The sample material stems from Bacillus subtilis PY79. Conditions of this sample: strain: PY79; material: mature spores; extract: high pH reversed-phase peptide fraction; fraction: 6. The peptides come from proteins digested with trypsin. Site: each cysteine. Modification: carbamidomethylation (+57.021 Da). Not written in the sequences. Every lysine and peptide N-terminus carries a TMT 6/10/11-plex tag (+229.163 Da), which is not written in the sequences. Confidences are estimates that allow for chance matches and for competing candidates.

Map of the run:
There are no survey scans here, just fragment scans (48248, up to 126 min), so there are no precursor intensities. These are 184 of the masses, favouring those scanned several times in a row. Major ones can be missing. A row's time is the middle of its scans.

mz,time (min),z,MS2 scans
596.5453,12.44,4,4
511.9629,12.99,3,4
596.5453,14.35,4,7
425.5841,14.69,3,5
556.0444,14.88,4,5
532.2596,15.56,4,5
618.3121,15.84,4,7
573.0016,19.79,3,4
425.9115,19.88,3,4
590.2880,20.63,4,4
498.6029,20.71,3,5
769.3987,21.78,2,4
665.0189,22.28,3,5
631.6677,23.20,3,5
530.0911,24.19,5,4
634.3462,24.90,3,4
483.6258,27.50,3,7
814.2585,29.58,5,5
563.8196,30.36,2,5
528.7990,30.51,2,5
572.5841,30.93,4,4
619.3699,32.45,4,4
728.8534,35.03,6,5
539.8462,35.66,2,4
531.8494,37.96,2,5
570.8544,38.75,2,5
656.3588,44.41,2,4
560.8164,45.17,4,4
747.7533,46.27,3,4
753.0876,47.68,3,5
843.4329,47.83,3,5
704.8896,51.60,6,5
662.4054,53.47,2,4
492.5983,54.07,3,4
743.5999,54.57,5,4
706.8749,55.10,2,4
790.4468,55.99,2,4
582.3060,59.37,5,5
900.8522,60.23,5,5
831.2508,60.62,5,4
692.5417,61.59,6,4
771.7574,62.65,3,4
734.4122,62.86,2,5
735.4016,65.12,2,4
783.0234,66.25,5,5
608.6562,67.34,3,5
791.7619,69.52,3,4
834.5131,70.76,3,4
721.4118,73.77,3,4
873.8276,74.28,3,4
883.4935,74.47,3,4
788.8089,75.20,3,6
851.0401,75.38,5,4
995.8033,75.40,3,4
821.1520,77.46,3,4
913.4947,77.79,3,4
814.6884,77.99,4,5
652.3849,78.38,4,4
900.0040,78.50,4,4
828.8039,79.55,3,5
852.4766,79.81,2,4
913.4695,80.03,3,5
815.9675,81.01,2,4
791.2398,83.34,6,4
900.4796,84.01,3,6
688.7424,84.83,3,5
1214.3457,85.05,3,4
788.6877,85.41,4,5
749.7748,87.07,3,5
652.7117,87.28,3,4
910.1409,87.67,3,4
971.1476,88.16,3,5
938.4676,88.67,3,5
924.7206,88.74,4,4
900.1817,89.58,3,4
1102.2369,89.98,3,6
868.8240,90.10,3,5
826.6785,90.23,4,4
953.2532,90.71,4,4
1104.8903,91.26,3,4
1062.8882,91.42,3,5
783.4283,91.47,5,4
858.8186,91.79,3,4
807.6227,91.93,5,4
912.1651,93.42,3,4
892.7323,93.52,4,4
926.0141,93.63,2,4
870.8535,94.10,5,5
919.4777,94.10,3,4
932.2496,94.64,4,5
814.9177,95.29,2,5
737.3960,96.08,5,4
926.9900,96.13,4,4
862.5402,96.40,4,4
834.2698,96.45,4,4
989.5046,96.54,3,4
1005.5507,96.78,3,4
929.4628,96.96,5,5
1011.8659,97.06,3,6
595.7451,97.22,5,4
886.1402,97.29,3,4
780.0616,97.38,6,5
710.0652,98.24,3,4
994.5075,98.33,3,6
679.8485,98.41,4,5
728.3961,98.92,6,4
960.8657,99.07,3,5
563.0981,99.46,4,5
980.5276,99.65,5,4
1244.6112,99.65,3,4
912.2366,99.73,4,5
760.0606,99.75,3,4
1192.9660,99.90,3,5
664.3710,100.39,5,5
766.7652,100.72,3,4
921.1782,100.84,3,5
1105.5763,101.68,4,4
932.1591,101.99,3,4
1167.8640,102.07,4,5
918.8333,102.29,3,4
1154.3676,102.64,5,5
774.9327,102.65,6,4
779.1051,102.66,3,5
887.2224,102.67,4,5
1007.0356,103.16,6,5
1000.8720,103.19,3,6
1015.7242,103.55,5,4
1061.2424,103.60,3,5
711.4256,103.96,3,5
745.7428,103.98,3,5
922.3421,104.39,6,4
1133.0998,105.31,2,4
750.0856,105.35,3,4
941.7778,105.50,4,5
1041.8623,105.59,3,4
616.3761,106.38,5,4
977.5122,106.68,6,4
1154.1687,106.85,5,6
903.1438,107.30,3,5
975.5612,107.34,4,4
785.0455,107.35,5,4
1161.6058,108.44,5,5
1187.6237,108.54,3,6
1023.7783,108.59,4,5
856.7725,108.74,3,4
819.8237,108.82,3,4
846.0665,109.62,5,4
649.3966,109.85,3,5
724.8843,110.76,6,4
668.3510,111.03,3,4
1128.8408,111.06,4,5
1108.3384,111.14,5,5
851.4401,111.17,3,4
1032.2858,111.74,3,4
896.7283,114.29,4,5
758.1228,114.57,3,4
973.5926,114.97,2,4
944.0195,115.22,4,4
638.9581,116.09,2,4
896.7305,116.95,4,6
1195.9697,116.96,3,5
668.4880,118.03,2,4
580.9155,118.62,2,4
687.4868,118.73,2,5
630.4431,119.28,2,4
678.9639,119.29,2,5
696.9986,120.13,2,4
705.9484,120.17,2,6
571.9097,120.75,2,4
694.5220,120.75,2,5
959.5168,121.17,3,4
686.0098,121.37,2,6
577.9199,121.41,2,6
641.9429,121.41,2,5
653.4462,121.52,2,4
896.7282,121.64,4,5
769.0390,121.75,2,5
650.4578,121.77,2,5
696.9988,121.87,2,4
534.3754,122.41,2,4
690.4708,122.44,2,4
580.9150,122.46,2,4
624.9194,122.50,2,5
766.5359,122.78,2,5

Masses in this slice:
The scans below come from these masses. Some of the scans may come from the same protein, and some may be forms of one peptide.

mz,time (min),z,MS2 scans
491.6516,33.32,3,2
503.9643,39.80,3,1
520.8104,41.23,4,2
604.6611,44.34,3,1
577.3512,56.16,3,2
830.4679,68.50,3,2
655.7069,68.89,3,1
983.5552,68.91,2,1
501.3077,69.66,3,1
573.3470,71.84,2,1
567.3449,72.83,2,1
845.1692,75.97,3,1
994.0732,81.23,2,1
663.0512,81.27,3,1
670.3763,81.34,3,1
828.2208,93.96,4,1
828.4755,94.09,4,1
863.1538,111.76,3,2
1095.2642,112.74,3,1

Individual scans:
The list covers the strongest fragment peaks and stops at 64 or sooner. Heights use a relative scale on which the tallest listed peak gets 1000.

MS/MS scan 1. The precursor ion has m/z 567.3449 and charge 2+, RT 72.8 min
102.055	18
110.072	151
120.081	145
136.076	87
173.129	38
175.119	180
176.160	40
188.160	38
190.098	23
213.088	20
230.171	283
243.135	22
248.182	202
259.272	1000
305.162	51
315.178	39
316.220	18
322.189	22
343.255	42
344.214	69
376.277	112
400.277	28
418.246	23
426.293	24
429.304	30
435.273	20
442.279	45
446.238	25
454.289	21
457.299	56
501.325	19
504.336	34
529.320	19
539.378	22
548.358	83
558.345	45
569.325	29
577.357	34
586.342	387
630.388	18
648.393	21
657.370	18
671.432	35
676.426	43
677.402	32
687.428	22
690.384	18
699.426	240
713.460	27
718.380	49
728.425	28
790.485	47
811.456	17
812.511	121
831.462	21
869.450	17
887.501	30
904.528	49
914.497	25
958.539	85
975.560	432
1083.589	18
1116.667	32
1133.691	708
Peak labels: {"102.055": "E immonium", "120.081": "F immonium", "175.119": "y_1+", "230.171": "tag ion", "305.162": "y_2-NH3+", "316.220": "a_1+", "322.189": "y_2+", "344.214": "b_1+", "418.246": "y_3-NH3+", "429.304": "a_2+", "435.273": "y_3+", "457.299": "b_2+", "548.358": "y_4+", "558.345": "precursor-H2O++", "586.342": "b_3+", "671.432": "a_4+", "677.402": "y_5+", "699.426": "b_4+", "790.485": "y_6+", "812.511": "b_5+", "1133.691": "precursor+"}
Rank 1: NIEILFR
Est. probability: 99%
Close rivals: none
Protein: ATP-dependent DNA helicase RecQ (recQ, O34748)

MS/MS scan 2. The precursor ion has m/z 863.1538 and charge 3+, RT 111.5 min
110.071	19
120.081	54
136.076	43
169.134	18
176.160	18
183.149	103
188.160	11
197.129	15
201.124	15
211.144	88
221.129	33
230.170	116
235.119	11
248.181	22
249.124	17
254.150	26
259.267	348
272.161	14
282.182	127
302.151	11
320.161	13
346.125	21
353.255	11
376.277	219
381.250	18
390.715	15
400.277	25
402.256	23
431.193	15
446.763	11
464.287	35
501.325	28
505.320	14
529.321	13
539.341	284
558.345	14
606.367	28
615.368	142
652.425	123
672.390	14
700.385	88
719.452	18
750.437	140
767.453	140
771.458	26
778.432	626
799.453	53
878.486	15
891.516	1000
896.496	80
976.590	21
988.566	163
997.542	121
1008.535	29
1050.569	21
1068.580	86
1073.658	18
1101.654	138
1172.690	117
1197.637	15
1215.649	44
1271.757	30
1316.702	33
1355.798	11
Peak labels: {"120.081": "F immonium", "136.076": "Y immonium", "183.149": "int LP-CO", "201.124": "int VT", "211.144": "int LP", "221.129": "int TF-CO", "230.170": "tag ion", "249.124": "int TF", "254.150": "int ITG-H2O", "272.161": "int ITG", "282.182": "int PIA", "302.151": "int TFA-H2O", "320.161": "int TFA", "346.125": "int TED", "376.277": "y_1+", "381.250": "int PIAV", "400.277": "b_2+", "501.325": "b_3+", "539.341": "y_2+", "558.345": "b_4+", "615.368": "b_5+", "652.425": "y_3+", "750.437": "a_6+", "767.453": "y_4+", "778.432": "b_6+", "878.486": "y_5-H2O+", "891.516": "b_7+", "896.496": "y_5+", "988.566": "b_8+", "997.542": "y_6+", "1050.569": "y_7-H2O+", "1068.580": "y_7+", "1073.658": "a_9+", "1101.654": "b_9+", "1172.690": "b_10+", "1197.637": "y_8-H2O+", "1215.649": "y_8+", "1271.757": "b_11+", "1316.702": "y_9+"}
Rank 1: GITGGYLPIAVTFATEDIYK
Est. probability: 99%
Close rivals: none
Protein: L-Lysine--8-amino-7-oxononanoate transaminase (bioK, P53555)
Looks chimeric with: TAPSNVPVFNPAFDITPHDLISGIITEK [z=4] - b_2+ 402.256, y_2+ 505.320, y_3+ 606.367, b_5+ 700.385, y_4+ 719.452, b_6+ 799.453, y_7+ 976.590

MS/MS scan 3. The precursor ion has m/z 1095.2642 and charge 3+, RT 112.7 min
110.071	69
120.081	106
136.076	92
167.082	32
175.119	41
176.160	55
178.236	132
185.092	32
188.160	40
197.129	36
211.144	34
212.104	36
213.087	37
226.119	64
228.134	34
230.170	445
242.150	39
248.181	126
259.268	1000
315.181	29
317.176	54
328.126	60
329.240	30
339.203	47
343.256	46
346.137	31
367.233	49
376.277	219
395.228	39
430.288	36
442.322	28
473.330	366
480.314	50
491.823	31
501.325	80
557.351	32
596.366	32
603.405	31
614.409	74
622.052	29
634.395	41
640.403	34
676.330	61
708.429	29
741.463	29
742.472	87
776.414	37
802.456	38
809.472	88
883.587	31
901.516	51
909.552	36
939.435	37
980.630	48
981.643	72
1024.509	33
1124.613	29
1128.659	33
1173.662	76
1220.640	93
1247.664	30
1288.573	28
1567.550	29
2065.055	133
Peak labels: {"120.081": "F immonium", "136.076": "Y immonium", "230.170": "tag ion", "376.277": "y_1+", "395.228": "int LPPS", "430.288": "b_2+", "473.330": "y_2+", "501.325": "b_3+", "614.409": "b_4+", "742.472": "b_5+", "883.587": "y_6+", "980.630": "y_7+", "1220.640": "b_9+"}
Rank 1: TVAIQSFEDLGYFCVDNLPPSLLPK isolated at M+2
Est. probability: 85%
Close rivals: none
Protein: Nucleotide-binding protein YvcJ (yvcJ, O06973)

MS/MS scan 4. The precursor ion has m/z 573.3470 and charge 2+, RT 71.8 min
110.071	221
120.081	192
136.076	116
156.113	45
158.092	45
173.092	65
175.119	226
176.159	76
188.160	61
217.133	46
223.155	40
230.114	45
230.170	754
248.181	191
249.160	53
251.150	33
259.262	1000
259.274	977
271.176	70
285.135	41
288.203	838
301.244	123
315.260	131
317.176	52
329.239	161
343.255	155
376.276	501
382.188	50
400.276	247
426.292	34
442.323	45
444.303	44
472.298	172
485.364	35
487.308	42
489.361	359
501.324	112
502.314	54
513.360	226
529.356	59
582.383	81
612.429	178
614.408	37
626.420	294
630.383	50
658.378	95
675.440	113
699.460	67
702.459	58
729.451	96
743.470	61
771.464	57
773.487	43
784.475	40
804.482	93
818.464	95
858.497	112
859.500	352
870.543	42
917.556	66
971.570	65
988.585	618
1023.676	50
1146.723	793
Peak labels: {"158.092": "y_1-NH3+", "175.119": "y_1+", "230.170": "tag ion", "271.176": "y_2-NH3+", "288.203": "y_2+", "301.244": "a_1+", "317.176": "y_5++", "329.239": "b_1+", "400.276": "b_2+", "485.364": "a_3+", "513.360": "b_3+", "612.429": "b_4+", "743.470": "b_5+", "858.497": "b_6+"}
Rank 1: VALVMDLR
Est. probability: 99%
Close rivals: none
Protein: Nucleotide-binding protein YvcJ (yvcJ, O06973)

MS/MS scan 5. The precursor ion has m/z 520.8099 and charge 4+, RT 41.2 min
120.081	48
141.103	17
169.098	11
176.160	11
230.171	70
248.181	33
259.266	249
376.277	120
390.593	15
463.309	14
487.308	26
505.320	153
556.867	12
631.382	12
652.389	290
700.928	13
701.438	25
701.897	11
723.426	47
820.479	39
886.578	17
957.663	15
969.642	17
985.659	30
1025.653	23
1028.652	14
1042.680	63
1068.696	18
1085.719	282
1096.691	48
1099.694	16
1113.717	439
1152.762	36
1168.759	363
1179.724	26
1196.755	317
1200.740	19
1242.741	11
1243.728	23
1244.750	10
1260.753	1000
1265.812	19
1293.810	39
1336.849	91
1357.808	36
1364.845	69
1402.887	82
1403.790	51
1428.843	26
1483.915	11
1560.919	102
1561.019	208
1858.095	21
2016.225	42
Peak labels: {"120.081": "F immonium", "141.103": "int PA-CO", "169.098": "int PA", "230.171": "tag ion", "376.277": "y_1+", "487.308": "y_2-H2O+", "505.320": "y_2+", "652.389": "y_3+", "723.426": "y_4+", "820.479": "y_5+", "957.663": "a_4+", "985.659": "b_4+", "1025.653": "b_5-NH3+", "1042.680": "b_5+", "1085.719": "a_6+", "1096.691": "b_6-NH3+", "1113.717": "b_6+", "1196.755": "b_7-CH4SO+", "1242.741": "b_7-H2O+", "1243.728": "b_7-NH3+", "1260.753": "b_7+", "1293.810": "b_8-CH4SO+", "1357.808": "b_8+", "1364.845": "b_9-CH4SO+", "1428.843": "b_9+"}
Rank 1: KRLEGAM(+15.99)PAFEK
Est. probability: 99%
Close rivals: none
Protein: Putative endonuclease MutS2 (mutSB, P94545)

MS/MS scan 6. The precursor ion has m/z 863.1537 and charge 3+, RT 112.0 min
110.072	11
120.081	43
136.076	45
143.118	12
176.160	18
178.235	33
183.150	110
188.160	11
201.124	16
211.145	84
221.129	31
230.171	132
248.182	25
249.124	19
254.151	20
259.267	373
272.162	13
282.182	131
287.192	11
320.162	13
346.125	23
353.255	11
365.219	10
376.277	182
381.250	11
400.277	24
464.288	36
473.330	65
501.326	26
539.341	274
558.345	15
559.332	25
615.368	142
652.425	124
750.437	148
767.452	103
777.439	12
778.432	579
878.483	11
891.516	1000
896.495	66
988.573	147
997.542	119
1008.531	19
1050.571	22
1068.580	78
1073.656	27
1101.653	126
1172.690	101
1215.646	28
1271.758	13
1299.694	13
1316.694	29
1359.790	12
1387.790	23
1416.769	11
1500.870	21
The same precursor as scan 2. Recurring here: scan 2's y_2+, y_3+, y_4+, y_5+, y_6+, y_7+, y_8+ and y_9+.
Peak labels: {"120.081": "F immonium", "136.076": "Y immonium", "183.150": "int LP-CO", "201.124": "int VT", "211.145": "int LP", "221.129": "int TF-CO", "230.171": "tag ion", "249.124": "int TF", "254.151": "int ITG-H2O", "272.162": "int ITG", "282.182": "int PIA", "287.192": "b_1+", "320.162": "int TFA", "346.125": "int TED", "376.277": "y_1+", "381.250": "int PIAV", "400.277": "b_2+", "473.330": "a_3+", "501.326": "b_3+", "539.341": "y_2+", "558.345": "b_4+", "615.368": "b_5+", "652.425": "y_3+", "750.437": "a_6+", "767.452": "y_4+", "778.432": "b_6+", "878.483": "y_5-H2O+", "891.516": "b_7+", "896.495": "y_5+", "988.573": "b_8+", "997.542": "y_6+", "1050.571": "y_7-H2O+", "1068.580": "y_7+", "1073.656": "a_9+", "1101.653": "b_9+", "1172.690": "b_10+", "1215.646": "y_8+", "1271.758": "b_11+", "1316.694": "y_9+"}
Rank 1: GITGGYLPIAVTFATEDIYK
Est. probability: 99%
Close rivals: none
Protein: L-Lysine--8-amino-7-oxononanoate transaminase (bioK, P53555)

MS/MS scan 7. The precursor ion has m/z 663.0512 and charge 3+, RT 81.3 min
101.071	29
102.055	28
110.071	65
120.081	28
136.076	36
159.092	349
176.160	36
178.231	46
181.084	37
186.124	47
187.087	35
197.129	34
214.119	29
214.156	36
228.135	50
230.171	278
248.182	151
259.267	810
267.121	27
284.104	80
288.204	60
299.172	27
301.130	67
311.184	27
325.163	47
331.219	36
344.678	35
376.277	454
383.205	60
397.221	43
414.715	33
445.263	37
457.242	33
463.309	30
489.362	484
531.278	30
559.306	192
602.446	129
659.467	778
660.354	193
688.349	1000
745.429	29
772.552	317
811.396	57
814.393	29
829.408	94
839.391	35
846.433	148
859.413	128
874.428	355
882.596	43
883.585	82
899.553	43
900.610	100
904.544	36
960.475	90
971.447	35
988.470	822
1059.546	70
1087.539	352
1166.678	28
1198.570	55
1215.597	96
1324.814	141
Peak labels: {"101.071": "Q immonium", "102.055": "E immonium", "159.092": "W immonium", "186.124": "int NV-CO", "214.119": "int NV", "228.135": "int VQ", "230.171": "tag ion", "299.172": "int QIG", "301.130": "int WN", "331.219": "b_1+", "376.277": "y_1+", "445.263": "b_3+", "489.362": "y_2+", "559.306": "b_4+", "602.446": "y_3+", "659.467": "y_4+", "660.354": "a_5+", "688.349": "b_5+", "772.552": "y_5+", "846.433": "a_6+", "874.428": "b_6+", "883.585": "y_6-NH3+", "900.610": "y_6+", "960.475": "a_7+", "971.447": "b_7-NH3+", "988.470": "b_7+", "1059.546": "a_8+", "1087.539": "b_8+", "1198.570": "b_9-NH3+", "1215.597": "b_9+"}
Rank 1: TGGNEWNVQIGILK
Est. probability: 99%
Close rivals: none
Protein: Putative endonuclease MutS2 (mutSB, P94545)

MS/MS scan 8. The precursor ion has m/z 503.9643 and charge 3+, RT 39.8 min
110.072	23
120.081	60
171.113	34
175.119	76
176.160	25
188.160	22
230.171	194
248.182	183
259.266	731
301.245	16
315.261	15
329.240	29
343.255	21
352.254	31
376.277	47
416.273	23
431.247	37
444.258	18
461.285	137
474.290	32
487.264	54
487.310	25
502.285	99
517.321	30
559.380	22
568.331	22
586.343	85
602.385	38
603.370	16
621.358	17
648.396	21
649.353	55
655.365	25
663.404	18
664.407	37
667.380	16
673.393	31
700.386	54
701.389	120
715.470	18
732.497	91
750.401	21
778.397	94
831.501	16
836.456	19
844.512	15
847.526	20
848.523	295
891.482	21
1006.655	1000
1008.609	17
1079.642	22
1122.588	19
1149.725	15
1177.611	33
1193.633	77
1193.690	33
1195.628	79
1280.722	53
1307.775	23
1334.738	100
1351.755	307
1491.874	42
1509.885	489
Peak labels: {"120.081": "F immonium", "175.119": "y_1+", "230.171": "tag ion", "431.247": "b_2+", "474.290": "a_3+", "502.285": "b_3+", "602.385": "y_3-NH3+", "621.358": "a_4+", "649.353": "b_4+", "715.470": "y_4-NH3+", "732.497": "y_4+", "750.401": "a_5+", "778.397": "b_5+", "844.512": "y_5-NH3+", "891.482": "b_6+", "1008.609": "y_6+", "1079.642": "y_7+", "1193.690": "y_8+", "1509.885": "precursor+"}
Rank 1: SNAFEISKR
Est. probability: 90%
Close rivals: none
Protein: Putative endonuclease MutS2 (mutSB, P94545)

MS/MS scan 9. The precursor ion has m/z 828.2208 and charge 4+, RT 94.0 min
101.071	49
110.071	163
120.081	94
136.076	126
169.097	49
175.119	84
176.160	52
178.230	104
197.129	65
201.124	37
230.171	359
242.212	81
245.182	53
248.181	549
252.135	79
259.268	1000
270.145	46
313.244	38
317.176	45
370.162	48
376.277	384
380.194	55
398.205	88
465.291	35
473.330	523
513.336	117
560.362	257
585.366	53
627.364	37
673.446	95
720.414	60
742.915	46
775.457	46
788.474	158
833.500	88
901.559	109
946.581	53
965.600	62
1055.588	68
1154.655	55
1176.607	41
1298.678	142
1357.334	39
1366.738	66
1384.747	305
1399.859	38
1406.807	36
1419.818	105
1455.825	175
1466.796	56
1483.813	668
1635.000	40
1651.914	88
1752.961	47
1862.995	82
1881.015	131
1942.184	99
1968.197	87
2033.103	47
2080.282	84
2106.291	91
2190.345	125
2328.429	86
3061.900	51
Peak labels: {"101.071": "Q immonium", "110.071": "H immonium", "230.171": "tag ion", "252.135": "int PAT-H2O", "270.145": "int PAT", "376.277": "y_1+", "398.205": "int PATQ", "473.330": "y_2+", "560.362": "y_3+", "673.446": "y_4+", "788.474": "y_5+", "901.559": "y_6+", "965.600": "b_7+", "1366.738": "b_11-H2O+", "1384.747": "b_11+", "1419.818": "b_12-CH4SO+", "1455.825": "a_12+", "1466.796": "b_12-NH3+", "1483.813": "b_12+", "1651.914": "b_14+", "1752.961": "b_15+", "1862.995": "b_16-H2O+", "1881.015": "b_16+"}
Rank 1: IAHSTLLGM(+15.99)TNVPATQLAETLIDISPK isolated at M+1
Est. probability: 90%
Close rivals: none
Protein: L-Lysine--8-amino-7-oxononanoate transaminase (bioK, P53555)

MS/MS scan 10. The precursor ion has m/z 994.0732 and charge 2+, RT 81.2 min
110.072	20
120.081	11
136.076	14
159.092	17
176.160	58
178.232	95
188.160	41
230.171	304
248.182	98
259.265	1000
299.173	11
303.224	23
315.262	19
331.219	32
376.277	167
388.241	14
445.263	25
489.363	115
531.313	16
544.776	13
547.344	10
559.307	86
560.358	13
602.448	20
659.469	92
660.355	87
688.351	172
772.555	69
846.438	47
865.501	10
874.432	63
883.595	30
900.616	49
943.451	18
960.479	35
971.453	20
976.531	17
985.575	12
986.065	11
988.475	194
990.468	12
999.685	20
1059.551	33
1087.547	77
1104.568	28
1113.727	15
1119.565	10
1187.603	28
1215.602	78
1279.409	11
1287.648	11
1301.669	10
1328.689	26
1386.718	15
The same neutral mass as scan 7, in a different charge state and at about the same time. The peaks in common include that scan's b_8+, b_9+, y_1+, y_2+, y_3+, y_4+, y_5+ and y_6+.
Peak labels: {"159.092": "W immonium", "230.171": "tag ion", "299.173": "int QIG", "303.224": "a_1+", "331.219": "b_1+", "376.277": "y_1+", "388.241": "b_2+", "445.263": "b_3+", "489.363": "y_2+", "531.313": "a_4+", "559.307": "b_4+", "602.448": "y_3+", "659.469": "y_4+", "660.355": "a_5+", "688.351": "b_5+", "772.555": "y_5+", "846.438": "a_6+", "874.432": "b_6+", "883.595": "y_6-NH3+", "900.616": "y_6+", "960.479": "a_7+", "971.453": "b_7-NH3+", "988.475": "b_7+", "999.685": "y_7+", "1059.551": "a_8+", "1087.547": "b_8+", "1113.727": "y_8+", "1187.603": "a_9+", "1215.602": "b_9+", "1328.689": "b_10+"}
Rank 1: TGGNEWNVQIGILK
Est. probability: 99%
Close rivals: none
Protein: Putative endonuclease MutS2 (mutSB, P94545)

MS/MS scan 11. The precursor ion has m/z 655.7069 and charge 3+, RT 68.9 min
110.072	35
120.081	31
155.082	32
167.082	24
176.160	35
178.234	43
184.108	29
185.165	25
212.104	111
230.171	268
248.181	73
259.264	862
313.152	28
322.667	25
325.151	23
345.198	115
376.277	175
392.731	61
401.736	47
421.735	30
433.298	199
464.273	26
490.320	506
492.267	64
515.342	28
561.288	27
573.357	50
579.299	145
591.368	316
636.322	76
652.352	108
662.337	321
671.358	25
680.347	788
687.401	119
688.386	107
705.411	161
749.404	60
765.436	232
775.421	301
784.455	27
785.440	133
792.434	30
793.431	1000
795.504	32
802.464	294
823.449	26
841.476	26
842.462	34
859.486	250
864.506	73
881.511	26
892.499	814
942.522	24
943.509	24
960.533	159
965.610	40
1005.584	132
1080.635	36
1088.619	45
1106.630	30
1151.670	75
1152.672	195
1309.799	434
Peak labels: {"120.081": "F immonium", "155.082": "int GP", "184.108": "int PN-CO", "212.104": "int PN", "230.171": "tag ion", "313.152": "int PNT", "345.198": "b_1+", "376.277": "y_1+", "392.731": "y_6-H2O++", "401.736": "y_6++", "421.735": "y_7-NH3++", "433.298": "y_2+", "464.273": "a_2+", "490.320": "y_3+", "492.267": "b_2+", "561.288": "b_3-H2O+", "573.357": "y_4-H2O+", "579.299": "b_3+", "591.368": "y_4+", "652.352": "a_4+", "662.337": "b_4-H2O+", "680.347": "b_4+", "687.401": "y_5-H2O+", "688.386": "y_5-NH3+", "705.411": "y_5+", "765.436": "a_5+", "775.421": "b_5-H2O+", "784.455": "y_6-H2O+", "785.440": "y_6-NH3+", "793.431": "b_5+", "802.464": "y_6+", "841.476": "y_7-H2O+", "842.462": "y_7-NH3+", "859.486": "y_7+", "864.506": "a_6+", "892.499": "b_6+", "942.522": "y_8-H2O+", "943.509": "y_8-NH3+", "960.533": "y_8+", "1005.584": "b_7+", "1088.619": "b_8-H2O+", "1106.630": "b_8+"}
Rank 1: DFSTIVITGPNTGGK
Est. probability: 99%
Close rivals: none
Protein: Putative endonuclease MutS2 (mutSB, P94545)

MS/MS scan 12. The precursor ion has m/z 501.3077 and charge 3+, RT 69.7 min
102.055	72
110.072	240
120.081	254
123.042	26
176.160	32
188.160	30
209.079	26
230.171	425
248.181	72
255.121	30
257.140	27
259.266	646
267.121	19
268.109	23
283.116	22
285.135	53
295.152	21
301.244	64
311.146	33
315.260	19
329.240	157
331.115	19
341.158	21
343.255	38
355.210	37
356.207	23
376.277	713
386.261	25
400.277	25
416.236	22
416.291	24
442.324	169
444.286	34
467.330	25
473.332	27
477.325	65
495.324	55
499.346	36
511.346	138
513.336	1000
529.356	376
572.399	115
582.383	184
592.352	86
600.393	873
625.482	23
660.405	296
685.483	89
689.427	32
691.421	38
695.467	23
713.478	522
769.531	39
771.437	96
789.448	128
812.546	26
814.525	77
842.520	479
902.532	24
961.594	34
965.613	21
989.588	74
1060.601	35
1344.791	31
Peak labels: {"102.055": "E immonium", "110.072": "H immonium", "120.081": "F immonium", "230.171": "tag ion", "257.140": "int FH-CO", "285.135": "int FH", "301.244": "a_1+", "329.240": "b_1+", "376.277": "y_1+", "442.324": "b_2+", "495.324": "y_2-H2O+", "511.346": "b_3-H2O+", "513.336": "y_2+", "529.356": "b_3+", "572.399": "a_4+", "582.383": "b_4-H2O+", "600.393": "b_4+", "660.405": "y_3+", "685.483": "a_5+", "695.467": "b_5-H2O+", "713.478": "b_5+", "771.437": "y_4-H2O+", "789.448": "y_4+", "814.525": "a_6+", "842.520": "b_6+", "902.532": "y_5+", "961.594": "a_7+", "989.588": "b_7+", "1060.601": "y_7+"}
Rank 1: VLSALEFHK
Est. probability: 99%
Close rivals: none
Protein: Putative endonuclease MutS2 (mutSB, P94545)

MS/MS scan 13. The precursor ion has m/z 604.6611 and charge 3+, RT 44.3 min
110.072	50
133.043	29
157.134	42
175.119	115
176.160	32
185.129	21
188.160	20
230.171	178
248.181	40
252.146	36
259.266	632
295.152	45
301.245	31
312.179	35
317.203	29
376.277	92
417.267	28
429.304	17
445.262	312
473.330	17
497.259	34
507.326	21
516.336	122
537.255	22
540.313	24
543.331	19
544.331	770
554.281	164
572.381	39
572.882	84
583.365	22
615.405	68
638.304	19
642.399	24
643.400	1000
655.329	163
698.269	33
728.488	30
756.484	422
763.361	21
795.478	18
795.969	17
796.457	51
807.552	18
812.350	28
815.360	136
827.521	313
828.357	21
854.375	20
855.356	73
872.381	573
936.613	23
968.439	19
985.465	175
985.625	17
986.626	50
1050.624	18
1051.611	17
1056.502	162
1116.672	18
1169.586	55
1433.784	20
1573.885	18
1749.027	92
Peak labels: {"110.072": "H immonium", "133.043": "C(cam) immonium", "157.134": "int IA-CO", "175.119": "y_1+", "185.129": "int IA", "230.171": "tag ion", "295.152": "y_2-NH3+", "312.179": "y_2+", "317.203": "b_1+", "417.267": "a_2+", "445.262": "b_2+", "497.259": "y_4+", "516.336": "a_3+", "537.255": "y_5-NH3+", "544.331": "b_3+", "554.281": "y_5+", "615.405": "a_4+", "638.304": "y_6-NH3+", "643.400": "b_4+", "655.329": "y_6+", "728.488": "a_5+", "756.484": "b_5+", "815.360": "y_7+", "827.521": "b_6+", "854.375": "y_8-H2O+", "855.356": "y_8-NH3+", "872.381": "y_8+", "968.439": "y_9-NH3+", "985.465": "y_9+", "1056.502": "y_10+", "1169.586": "y_11+"}
Rank 1: SQVVIAIGCTGGQHR
Est. probability: 99%
Close rivals: none
Protein: Nucleotide-binding protein YvcJ (yvcJ, O06973)

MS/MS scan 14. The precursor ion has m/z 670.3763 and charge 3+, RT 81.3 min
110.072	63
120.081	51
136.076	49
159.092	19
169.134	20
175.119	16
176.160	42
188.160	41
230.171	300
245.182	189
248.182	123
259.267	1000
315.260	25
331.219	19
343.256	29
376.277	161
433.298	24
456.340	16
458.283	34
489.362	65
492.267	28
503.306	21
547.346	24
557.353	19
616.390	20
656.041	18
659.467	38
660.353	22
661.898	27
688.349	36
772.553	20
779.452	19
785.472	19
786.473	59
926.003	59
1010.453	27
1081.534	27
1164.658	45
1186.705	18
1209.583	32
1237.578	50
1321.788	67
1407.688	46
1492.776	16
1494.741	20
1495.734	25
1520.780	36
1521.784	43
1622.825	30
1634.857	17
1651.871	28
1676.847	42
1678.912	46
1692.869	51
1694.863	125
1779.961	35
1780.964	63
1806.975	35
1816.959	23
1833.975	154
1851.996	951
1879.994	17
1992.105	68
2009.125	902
Peak labels: no assignments
Rank 1: unknown

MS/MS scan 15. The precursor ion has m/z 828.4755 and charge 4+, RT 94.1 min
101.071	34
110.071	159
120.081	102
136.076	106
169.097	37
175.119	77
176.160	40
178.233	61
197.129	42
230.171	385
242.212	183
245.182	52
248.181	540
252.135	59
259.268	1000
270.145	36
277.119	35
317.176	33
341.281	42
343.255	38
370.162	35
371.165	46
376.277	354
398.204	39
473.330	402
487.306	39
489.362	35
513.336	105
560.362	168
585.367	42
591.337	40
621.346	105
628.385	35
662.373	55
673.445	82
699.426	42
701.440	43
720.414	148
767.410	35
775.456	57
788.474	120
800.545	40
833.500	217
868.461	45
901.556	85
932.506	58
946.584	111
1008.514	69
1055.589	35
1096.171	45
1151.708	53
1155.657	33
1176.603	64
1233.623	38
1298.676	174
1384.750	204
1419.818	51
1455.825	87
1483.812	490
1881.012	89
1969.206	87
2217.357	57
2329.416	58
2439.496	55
Peak labels: {"101.071": "Q immonium", "110.071": "H immonium", "230.171": "tag ion", "252.135": "int PAT-H2O", "270.145": "int PAT", "343.255": "b_1+", "376.277": "y_1+", "398.204": "int PATQ", "473.330": "y_2+", "560.362": "y_3+", "673.445": "y_4+", "788.474": "y_5+", "868.461": "b_15-NH3++", "901.556": "y_6+", "932.506": "b_16-NH3++", "1384.750": "b_11+", "1419.818": "b_12-CH4SO+", "1455.825": "a_12+", "1483.812": "b_12+", "1881.012": "b_16+"}
Rank 1: IAHSTLLGM(+15.99)TNVPATQLAETLIDISPK isolated at M+2
Est. probability: 90%
Close rivals: none
Protein: L-Lysine--8-amino-7-oxononanoate transaminase (bioK, P53555)

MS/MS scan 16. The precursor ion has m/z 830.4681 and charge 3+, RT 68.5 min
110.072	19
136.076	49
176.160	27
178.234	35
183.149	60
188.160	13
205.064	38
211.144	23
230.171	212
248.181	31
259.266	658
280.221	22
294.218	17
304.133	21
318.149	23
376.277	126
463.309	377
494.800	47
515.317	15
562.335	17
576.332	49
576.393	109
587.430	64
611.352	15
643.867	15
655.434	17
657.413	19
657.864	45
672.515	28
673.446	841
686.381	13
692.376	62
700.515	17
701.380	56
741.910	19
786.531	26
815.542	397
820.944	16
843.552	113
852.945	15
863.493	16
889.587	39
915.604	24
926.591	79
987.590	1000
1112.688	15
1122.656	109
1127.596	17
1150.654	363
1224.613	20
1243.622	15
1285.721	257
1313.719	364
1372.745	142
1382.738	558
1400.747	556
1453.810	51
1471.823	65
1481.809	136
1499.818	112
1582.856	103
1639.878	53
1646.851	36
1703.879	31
Peak labels: {"136.076": "Y immonium", "183.149": "int LP-CO", "205.064": "int M(+15.99)G", "211.144": "int LP", "230.171": "tag ion", "294.218": "b_1++", "304.133": "int VM(+15.99)G", "318.149": "int M(+15.99)GL", "376.277": "y_1+", "463.309": "y_2+", "576.393": "y_3+", "587.430": "b_1+", "655.434": "y_4-H2O+", "672.515": "a_2+", "673.446": "y_4+", "700.515": "b_2+", "786.531": "y_5+", "815.542": "b_3+", "843.552": "y_6+", "926.591": "y_7-CH4SO+", "987.590": "b_5+", "1112.688": "y_9-CH4SO+", "1122.656": "a_6+", "1150.654": "b_6+", "1285.721": "a_7+", "1313.719": "b_7+", "1382.738": "b_8-H2O+", "1400.747": "b_8+", "1471.823": "a_9+", "1481.809": "b_9-H2O+", "1499.818": "b_9+", "1582.856": "b_10-CH4SO+", "1639.878": "b_11-CH4SO+", "1646.851": "b_10+", "1703.879": "b_11+"}
Rank 1: KIDGDYYSVM(+15.99)GLPISK
Est. probability: 50%
Close rivals: KIDGDYYSVM(+15.99)GIPISK (50%)
Protein: dTTP/UTP pyrophosphatase (maf, Q02169)

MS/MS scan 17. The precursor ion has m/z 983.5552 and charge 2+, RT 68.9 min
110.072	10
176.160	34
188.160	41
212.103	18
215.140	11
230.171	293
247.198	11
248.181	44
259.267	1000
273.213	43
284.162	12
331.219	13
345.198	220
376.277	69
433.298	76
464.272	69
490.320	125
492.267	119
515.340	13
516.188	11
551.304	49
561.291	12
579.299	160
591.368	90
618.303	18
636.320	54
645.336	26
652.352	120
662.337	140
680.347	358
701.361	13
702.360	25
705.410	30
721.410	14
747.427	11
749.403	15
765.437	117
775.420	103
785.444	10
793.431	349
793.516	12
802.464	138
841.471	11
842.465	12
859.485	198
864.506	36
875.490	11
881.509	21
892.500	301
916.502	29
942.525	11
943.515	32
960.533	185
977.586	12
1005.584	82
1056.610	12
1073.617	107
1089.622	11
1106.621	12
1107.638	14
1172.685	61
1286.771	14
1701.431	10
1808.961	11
Peak labels: {"212.103": "int PN", "215.140": "int TI", "230.171": "tag ion", "345.198": "b_1+", "376.277": "y_1+", "433.298": "y_2+", "464.272": "a_2+", "490.320": "y_3+", "492.267": "b_2+", "551.304": "a_3+", "561.291": "b_3-H2O+", "579.299": "b_3+", "591.368": "y_4+", "652.352": "a_4+", "662.337": "b_4-H2O+", "680.347": "b_4+", "705.410": "y_5+", "765.437": "a_5+", "775.420": "b_5-H2O+", "785.444": "y_6-NH3+", "793.431": "b_5+", "802.464": "y_6+", "841.471": "y_7-H2O+", "842.465": "y_7-NH3+", "859.485": "y_7+", "864.506": "a_6+", "892.500": "b_6+", "942.525": "y_8-H2O+", "943.515": "y_8-NH3+", "960.533": "y_8+", "977.586": "a_7+", "1005.584": "b_7+", "1073.617": "y_9+", "1172.685": "y_10+"}
Rank 1: DFSTIVITGPNTGGK isolated at M+1
Est. probability: 99%
Close rivals: none
Protein: Putative endonuclease MutS2 (mutSB, P94545)

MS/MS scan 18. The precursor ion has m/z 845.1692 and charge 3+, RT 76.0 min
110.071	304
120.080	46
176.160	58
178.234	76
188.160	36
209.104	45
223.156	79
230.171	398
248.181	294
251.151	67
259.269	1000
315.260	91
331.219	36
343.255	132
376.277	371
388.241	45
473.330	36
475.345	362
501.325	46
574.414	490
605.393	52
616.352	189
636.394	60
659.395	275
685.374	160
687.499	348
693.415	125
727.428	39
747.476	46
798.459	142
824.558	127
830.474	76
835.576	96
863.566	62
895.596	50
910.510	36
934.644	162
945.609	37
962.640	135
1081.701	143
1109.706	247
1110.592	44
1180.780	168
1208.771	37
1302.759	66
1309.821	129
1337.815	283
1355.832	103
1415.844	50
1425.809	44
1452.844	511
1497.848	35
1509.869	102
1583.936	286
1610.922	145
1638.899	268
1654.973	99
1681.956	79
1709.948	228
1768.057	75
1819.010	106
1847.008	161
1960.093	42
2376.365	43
Peak labels: no assignments
Rank 1: unidentified

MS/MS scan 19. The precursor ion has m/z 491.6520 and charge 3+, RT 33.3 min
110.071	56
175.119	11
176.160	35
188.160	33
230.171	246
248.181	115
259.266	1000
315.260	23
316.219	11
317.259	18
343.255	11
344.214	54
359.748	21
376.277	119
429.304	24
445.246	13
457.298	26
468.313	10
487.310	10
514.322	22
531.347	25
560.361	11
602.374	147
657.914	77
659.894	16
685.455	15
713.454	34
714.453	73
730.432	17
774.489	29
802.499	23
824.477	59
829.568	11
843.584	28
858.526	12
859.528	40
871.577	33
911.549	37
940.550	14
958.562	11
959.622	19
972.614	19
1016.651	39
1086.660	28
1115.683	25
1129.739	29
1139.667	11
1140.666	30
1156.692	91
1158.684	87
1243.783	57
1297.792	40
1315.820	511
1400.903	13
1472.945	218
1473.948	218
Peak labels: {"230.171": "tag ion", "316.219": "a_1+", "344.214": "b_1+", "376.277": "y_1+", "429.304": "a_2+", "457.298": "b_2+", "487.310": "y_2-H2O+", "514.322": "b_3+", "602.374": "y_3+", "843.584": "a_4+", "871.577": "b_4+", "959.622": "y_4+", "1016.651": "y_5+", "1129.739": "y_6+", "1472.945": "precursor+", "1473.948": "precursor+ 13C"}
Rank 1: NIGKPEK
Est. probability: 90%
Close rivals: none
Protein: L-Lysine--8-amino-7-oxononanoate transaminase (bioK, P53555)

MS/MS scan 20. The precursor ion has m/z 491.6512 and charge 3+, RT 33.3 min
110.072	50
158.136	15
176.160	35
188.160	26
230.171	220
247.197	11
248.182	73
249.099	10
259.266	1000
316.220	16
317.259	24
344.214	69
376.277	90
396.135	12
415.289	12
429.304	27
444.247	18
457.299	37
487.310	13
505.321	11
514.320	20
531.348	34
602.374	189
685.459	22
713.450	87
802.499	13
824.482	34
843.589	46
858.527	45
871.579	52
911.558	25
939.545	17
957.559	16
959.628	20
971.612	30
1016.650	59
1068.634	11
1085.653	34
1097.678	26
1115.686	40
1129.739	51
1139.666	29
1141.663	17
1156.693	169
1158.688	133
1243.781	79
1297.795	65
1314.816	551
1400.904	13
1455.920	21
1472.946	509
The same precursor as scan 19 and at about the same time. Shared peaks include that scan's b_2+, b_3+, b_4+, y_1+, y_3+, y_4+, y_5+ and y_6+.
Peak labels: {"230.171": "tag ion", "316.220": "a_1+", "344.214": "b_1+", "376.277": "y_1+", "429.304": "a_2+", "457.299": "b_2+", "487.310": "y_2-H2O+", "505.321": "y_2+", "514.320": "b_3+", "602.374": "y_3+", "843.589": "a_4+", "871.579": "b_4+", "959.628": "y_4+", "1016.650": "y_5+", "1097.678": "b_6+", "1129.739": "y_6+", "1472.946": "precursor+"}
Rank 1: NIGKPEK
Est. probability: 99%
Close rivals: none
Protein: L-Lysine--8-amino-7-oxononanoate transaminase (bioK, P53555)

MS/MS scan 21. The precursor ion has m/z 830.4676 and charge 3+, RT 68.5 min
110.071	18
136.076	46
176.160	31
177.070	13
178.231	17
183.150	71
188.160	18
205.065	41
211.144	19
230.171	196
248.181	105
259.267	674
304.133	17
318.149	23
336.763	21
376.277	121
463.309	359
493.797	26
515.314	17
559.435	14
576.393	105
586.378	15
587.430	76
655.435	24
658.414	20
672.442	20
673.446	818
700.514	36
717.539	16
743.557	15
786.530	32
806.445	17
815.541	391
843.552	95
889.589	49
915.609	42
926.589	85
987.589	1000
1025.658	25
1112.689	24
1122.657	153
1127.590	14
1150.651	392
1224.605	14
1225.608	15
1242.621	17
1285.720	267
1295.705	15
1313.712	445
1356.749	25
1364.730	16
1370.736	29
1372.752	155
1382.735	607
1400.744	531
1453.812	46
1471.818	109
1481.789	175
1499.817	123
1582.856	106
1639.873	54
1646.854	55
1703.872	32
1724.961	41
Peak labels: {"136.076": "Y immonium", "177.070": "int M(+15.99)G-CO", "183.150": "int LP-CO", "205.065": "int M(+15.99)G", "211.144": "int LP", "230.171": "tag ion", "304.133": "int VM(+15.99)G", "318.149": "int M(+15.99)GL", "376.277": "y_1+", "463.309": "y_2+", "559.435": "a_1+", "576.393": "y_3+", "587.430": "b_1+", "655.435": "y_4-H2O+", "673.446": "y_4+", "700.514": "b_2+", "786.530": "y_5+", "815.541": "b_3+", "843.552": "y_6+", "926.589": "y_7-CH4SO+", "987.589": "b_5+", "1025.658": "y_8-CH4SO+", "1112.689": "y_9-CH4SO+", "1122.657": "a_6+", "1150.651": "b_6+", "1285.720": "a_7+", "1295.705": "b_7-H2O+", "1313.712": "b_7+", "1372.752": "a_8+", "1382.735": "b_8-H2O+", "1400.744": "b_8+", "1471.818": "a_9+", "1499.817": "b_9+", "1582.856": "b_10-CH4SO+", "1639.873": "b_11-CH4SO+", "1646.854": "b_10+", "1703.872": "b_11+"}
Rank 1: KIDGDYYSVM(+15.99)GLPISK
Est. probability: 50%
Close rivals: KIDGDYYSVM(+15.99)GIPISK (50%)
Protein: dTTP/UTP pyrophosphatase (maf, Q02169)

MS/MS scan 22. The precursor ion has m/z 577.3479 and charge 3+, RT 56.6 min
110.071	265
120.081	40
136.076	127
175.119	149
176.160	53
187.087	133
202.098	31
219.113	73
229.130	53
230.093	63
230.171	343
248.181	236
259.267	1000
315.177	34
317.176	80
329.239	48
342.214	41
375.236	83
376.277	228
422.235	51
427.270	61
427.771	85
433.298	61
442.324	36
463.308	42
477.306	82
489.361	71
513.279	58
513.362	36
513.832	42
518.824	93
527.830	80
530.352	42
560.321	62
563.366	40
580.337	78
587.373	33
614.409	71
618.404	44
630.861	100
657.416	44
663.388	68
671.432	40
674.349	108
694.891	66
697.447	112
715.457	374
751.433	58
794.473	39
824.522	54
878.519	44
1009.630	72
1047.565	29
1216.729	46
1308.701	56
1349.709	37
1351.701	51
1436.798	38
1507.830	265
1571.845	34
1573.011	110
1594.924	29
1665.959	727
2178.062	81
Peak labels: {"110.071": "H immonium", "136.076": "Y immonium", "230.171": "tag ion", "329.239": "b_1+", "376.277": "y_1+", "442.324": "b_2+", "489.361": "y_2+", "513.362": "b_3+", "614.409": "b_4+", "618.404": "y_3+", "697.447": "b_5-H2O+", "715.457": "b_5+", "878.519": "y_5+"}
Rank 1: VLATTHYPELK
Est. probability: 99%
Close rivals: none
Protein: Putative endonuclease MutS2 (mutSB, P94545)

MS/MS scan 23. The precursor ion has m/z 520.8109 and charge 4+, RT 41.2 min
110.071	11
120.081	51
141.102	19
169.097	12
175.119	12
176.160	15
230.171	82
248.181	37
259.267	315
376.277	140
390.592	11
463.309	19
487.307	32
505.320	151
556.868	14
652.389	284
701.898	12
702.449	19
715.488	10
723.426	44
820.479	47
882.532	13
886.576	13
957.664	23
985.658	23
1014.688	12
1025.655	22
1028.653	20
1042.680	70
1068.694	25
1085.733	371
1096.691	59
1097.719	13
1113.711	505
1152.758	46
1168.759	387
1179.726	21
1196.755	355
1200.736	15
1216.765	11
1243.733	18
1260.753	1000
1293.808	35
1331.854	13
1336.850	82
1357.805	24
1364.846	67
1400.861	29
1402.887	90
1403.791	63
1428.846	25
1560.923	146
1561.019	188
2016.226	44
Same precursor as scan 5 and at about the same time. Recurring here: that scan's b_7+, b_8+, b_9+, y_1+, y_2+, y_3+, y_4+ and y_5+.
Peak labels: {"120.081": "F immonium", "141.102": "int PA-CO", "169.097": "int PA", "230.171": "tag ion", "376.277": "y_1+", "487.307": "y_2-H2O+", "505.320": "y_2+", "652.389": "y_3+", "723.426": "y_4+", "820.479": "y_5+", "957.664": "a_4+", "985.658": "b_4+", "1014.688": "a_5+", "1025.655": "b_5-NH3+", "1042.680": "b_5+", "1096.691": "b_6-NH3+", "1113.711": "b_6+", "1196.755": "b_7-CH4SO+", "1243.733": "b_7-NH3+", "1260.753": "b_7+", "1293.808": "b_8-CH4SO+", "1357.805": "b_8+", "1364.846": "b_9-CH4SO+", "1428.846": "b_9+"}
Rank 1: KRLEGAM(+15.99)PAFEK
Est. probability: 99%
Close rivals: none
Protein: Putative endonuclease MutS2 (mutSB, P94545)

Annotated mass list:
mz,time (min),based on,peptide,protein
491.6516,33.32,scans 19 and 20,NIGKPEK,bioK
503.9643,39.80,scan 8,SNAFEISKR,mutSB
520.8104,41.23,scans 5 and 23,KRLEGAM(+15.99)PAFEK,mutSB
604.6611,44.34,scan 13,SQVVIAIGCTGGQHR,yvcJ
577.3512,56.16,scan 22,VLATTHYPELK,mutSB
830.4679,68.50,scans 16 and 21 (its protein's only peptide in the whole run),KIDGDYYSVM(+15.99)GLPISK (I or L uncertain),maf (rests on one peptide)
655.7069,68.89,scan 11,DFSTIVITGPNTGGK,mutSB
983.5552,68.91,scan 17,DFSTIVITGPNTGGK isolated at M+1,mutSB
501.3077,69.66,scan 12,VLSALEFHK,mutSB
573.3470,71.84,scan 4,VALVMDLR,yvcJ
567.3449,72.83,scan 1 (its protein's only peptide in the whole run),NIEILFR,recQ (rests on one peptide)
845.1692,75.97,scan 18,unlabelled,-
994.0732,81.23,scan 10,TGGNEWNVQIGILK,mutSB
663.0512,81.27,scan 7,TGGNEWNVQIGILK,mutSB
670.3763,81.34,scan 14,unlabelled,-
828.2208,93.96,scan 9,IAHSTLLGM(+15.99)TNVPATQLAETLIDISPK isolated at M+1,bioK
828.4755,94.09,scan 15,IAHSTLLGM(+15.99)TNVPATQLAETLIDISPK isolated at M+2,bioK
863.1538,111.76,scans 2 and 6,GITGGYLPIAVTFATEDIYK,bioK
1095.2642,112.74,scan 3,TVAIQSFEDLGYFCVDNLPPSLLPK isolated at M+2,yvcJ

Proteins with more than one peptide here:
- Scans 2, 6, 9, 15, 19 and 20: 3 peptides of L-Lysine--8-amino-7-oxononanoate transaminase (bioK, P53555). These scans cover residues 76-102, 130-136 and 281-300 of its 448 residues.
- Scans 3, 4 and 13: 3 peptides of Nucleotide-binding protein YvcJ (yvcJ, O06973). These scans cover residues 23-47, 62-69 and 250-264 of its 295 residues.
- Scans 5, 7, 8, 10, 11, 12, 17, 22 and 23: 6 peptides of Putative endonuclease MutS2 (mutSB, P94545). These scans cover residues 5-13, 327-341, 444-454, 489-497, 614-625 and 660-673 of its 785 residues.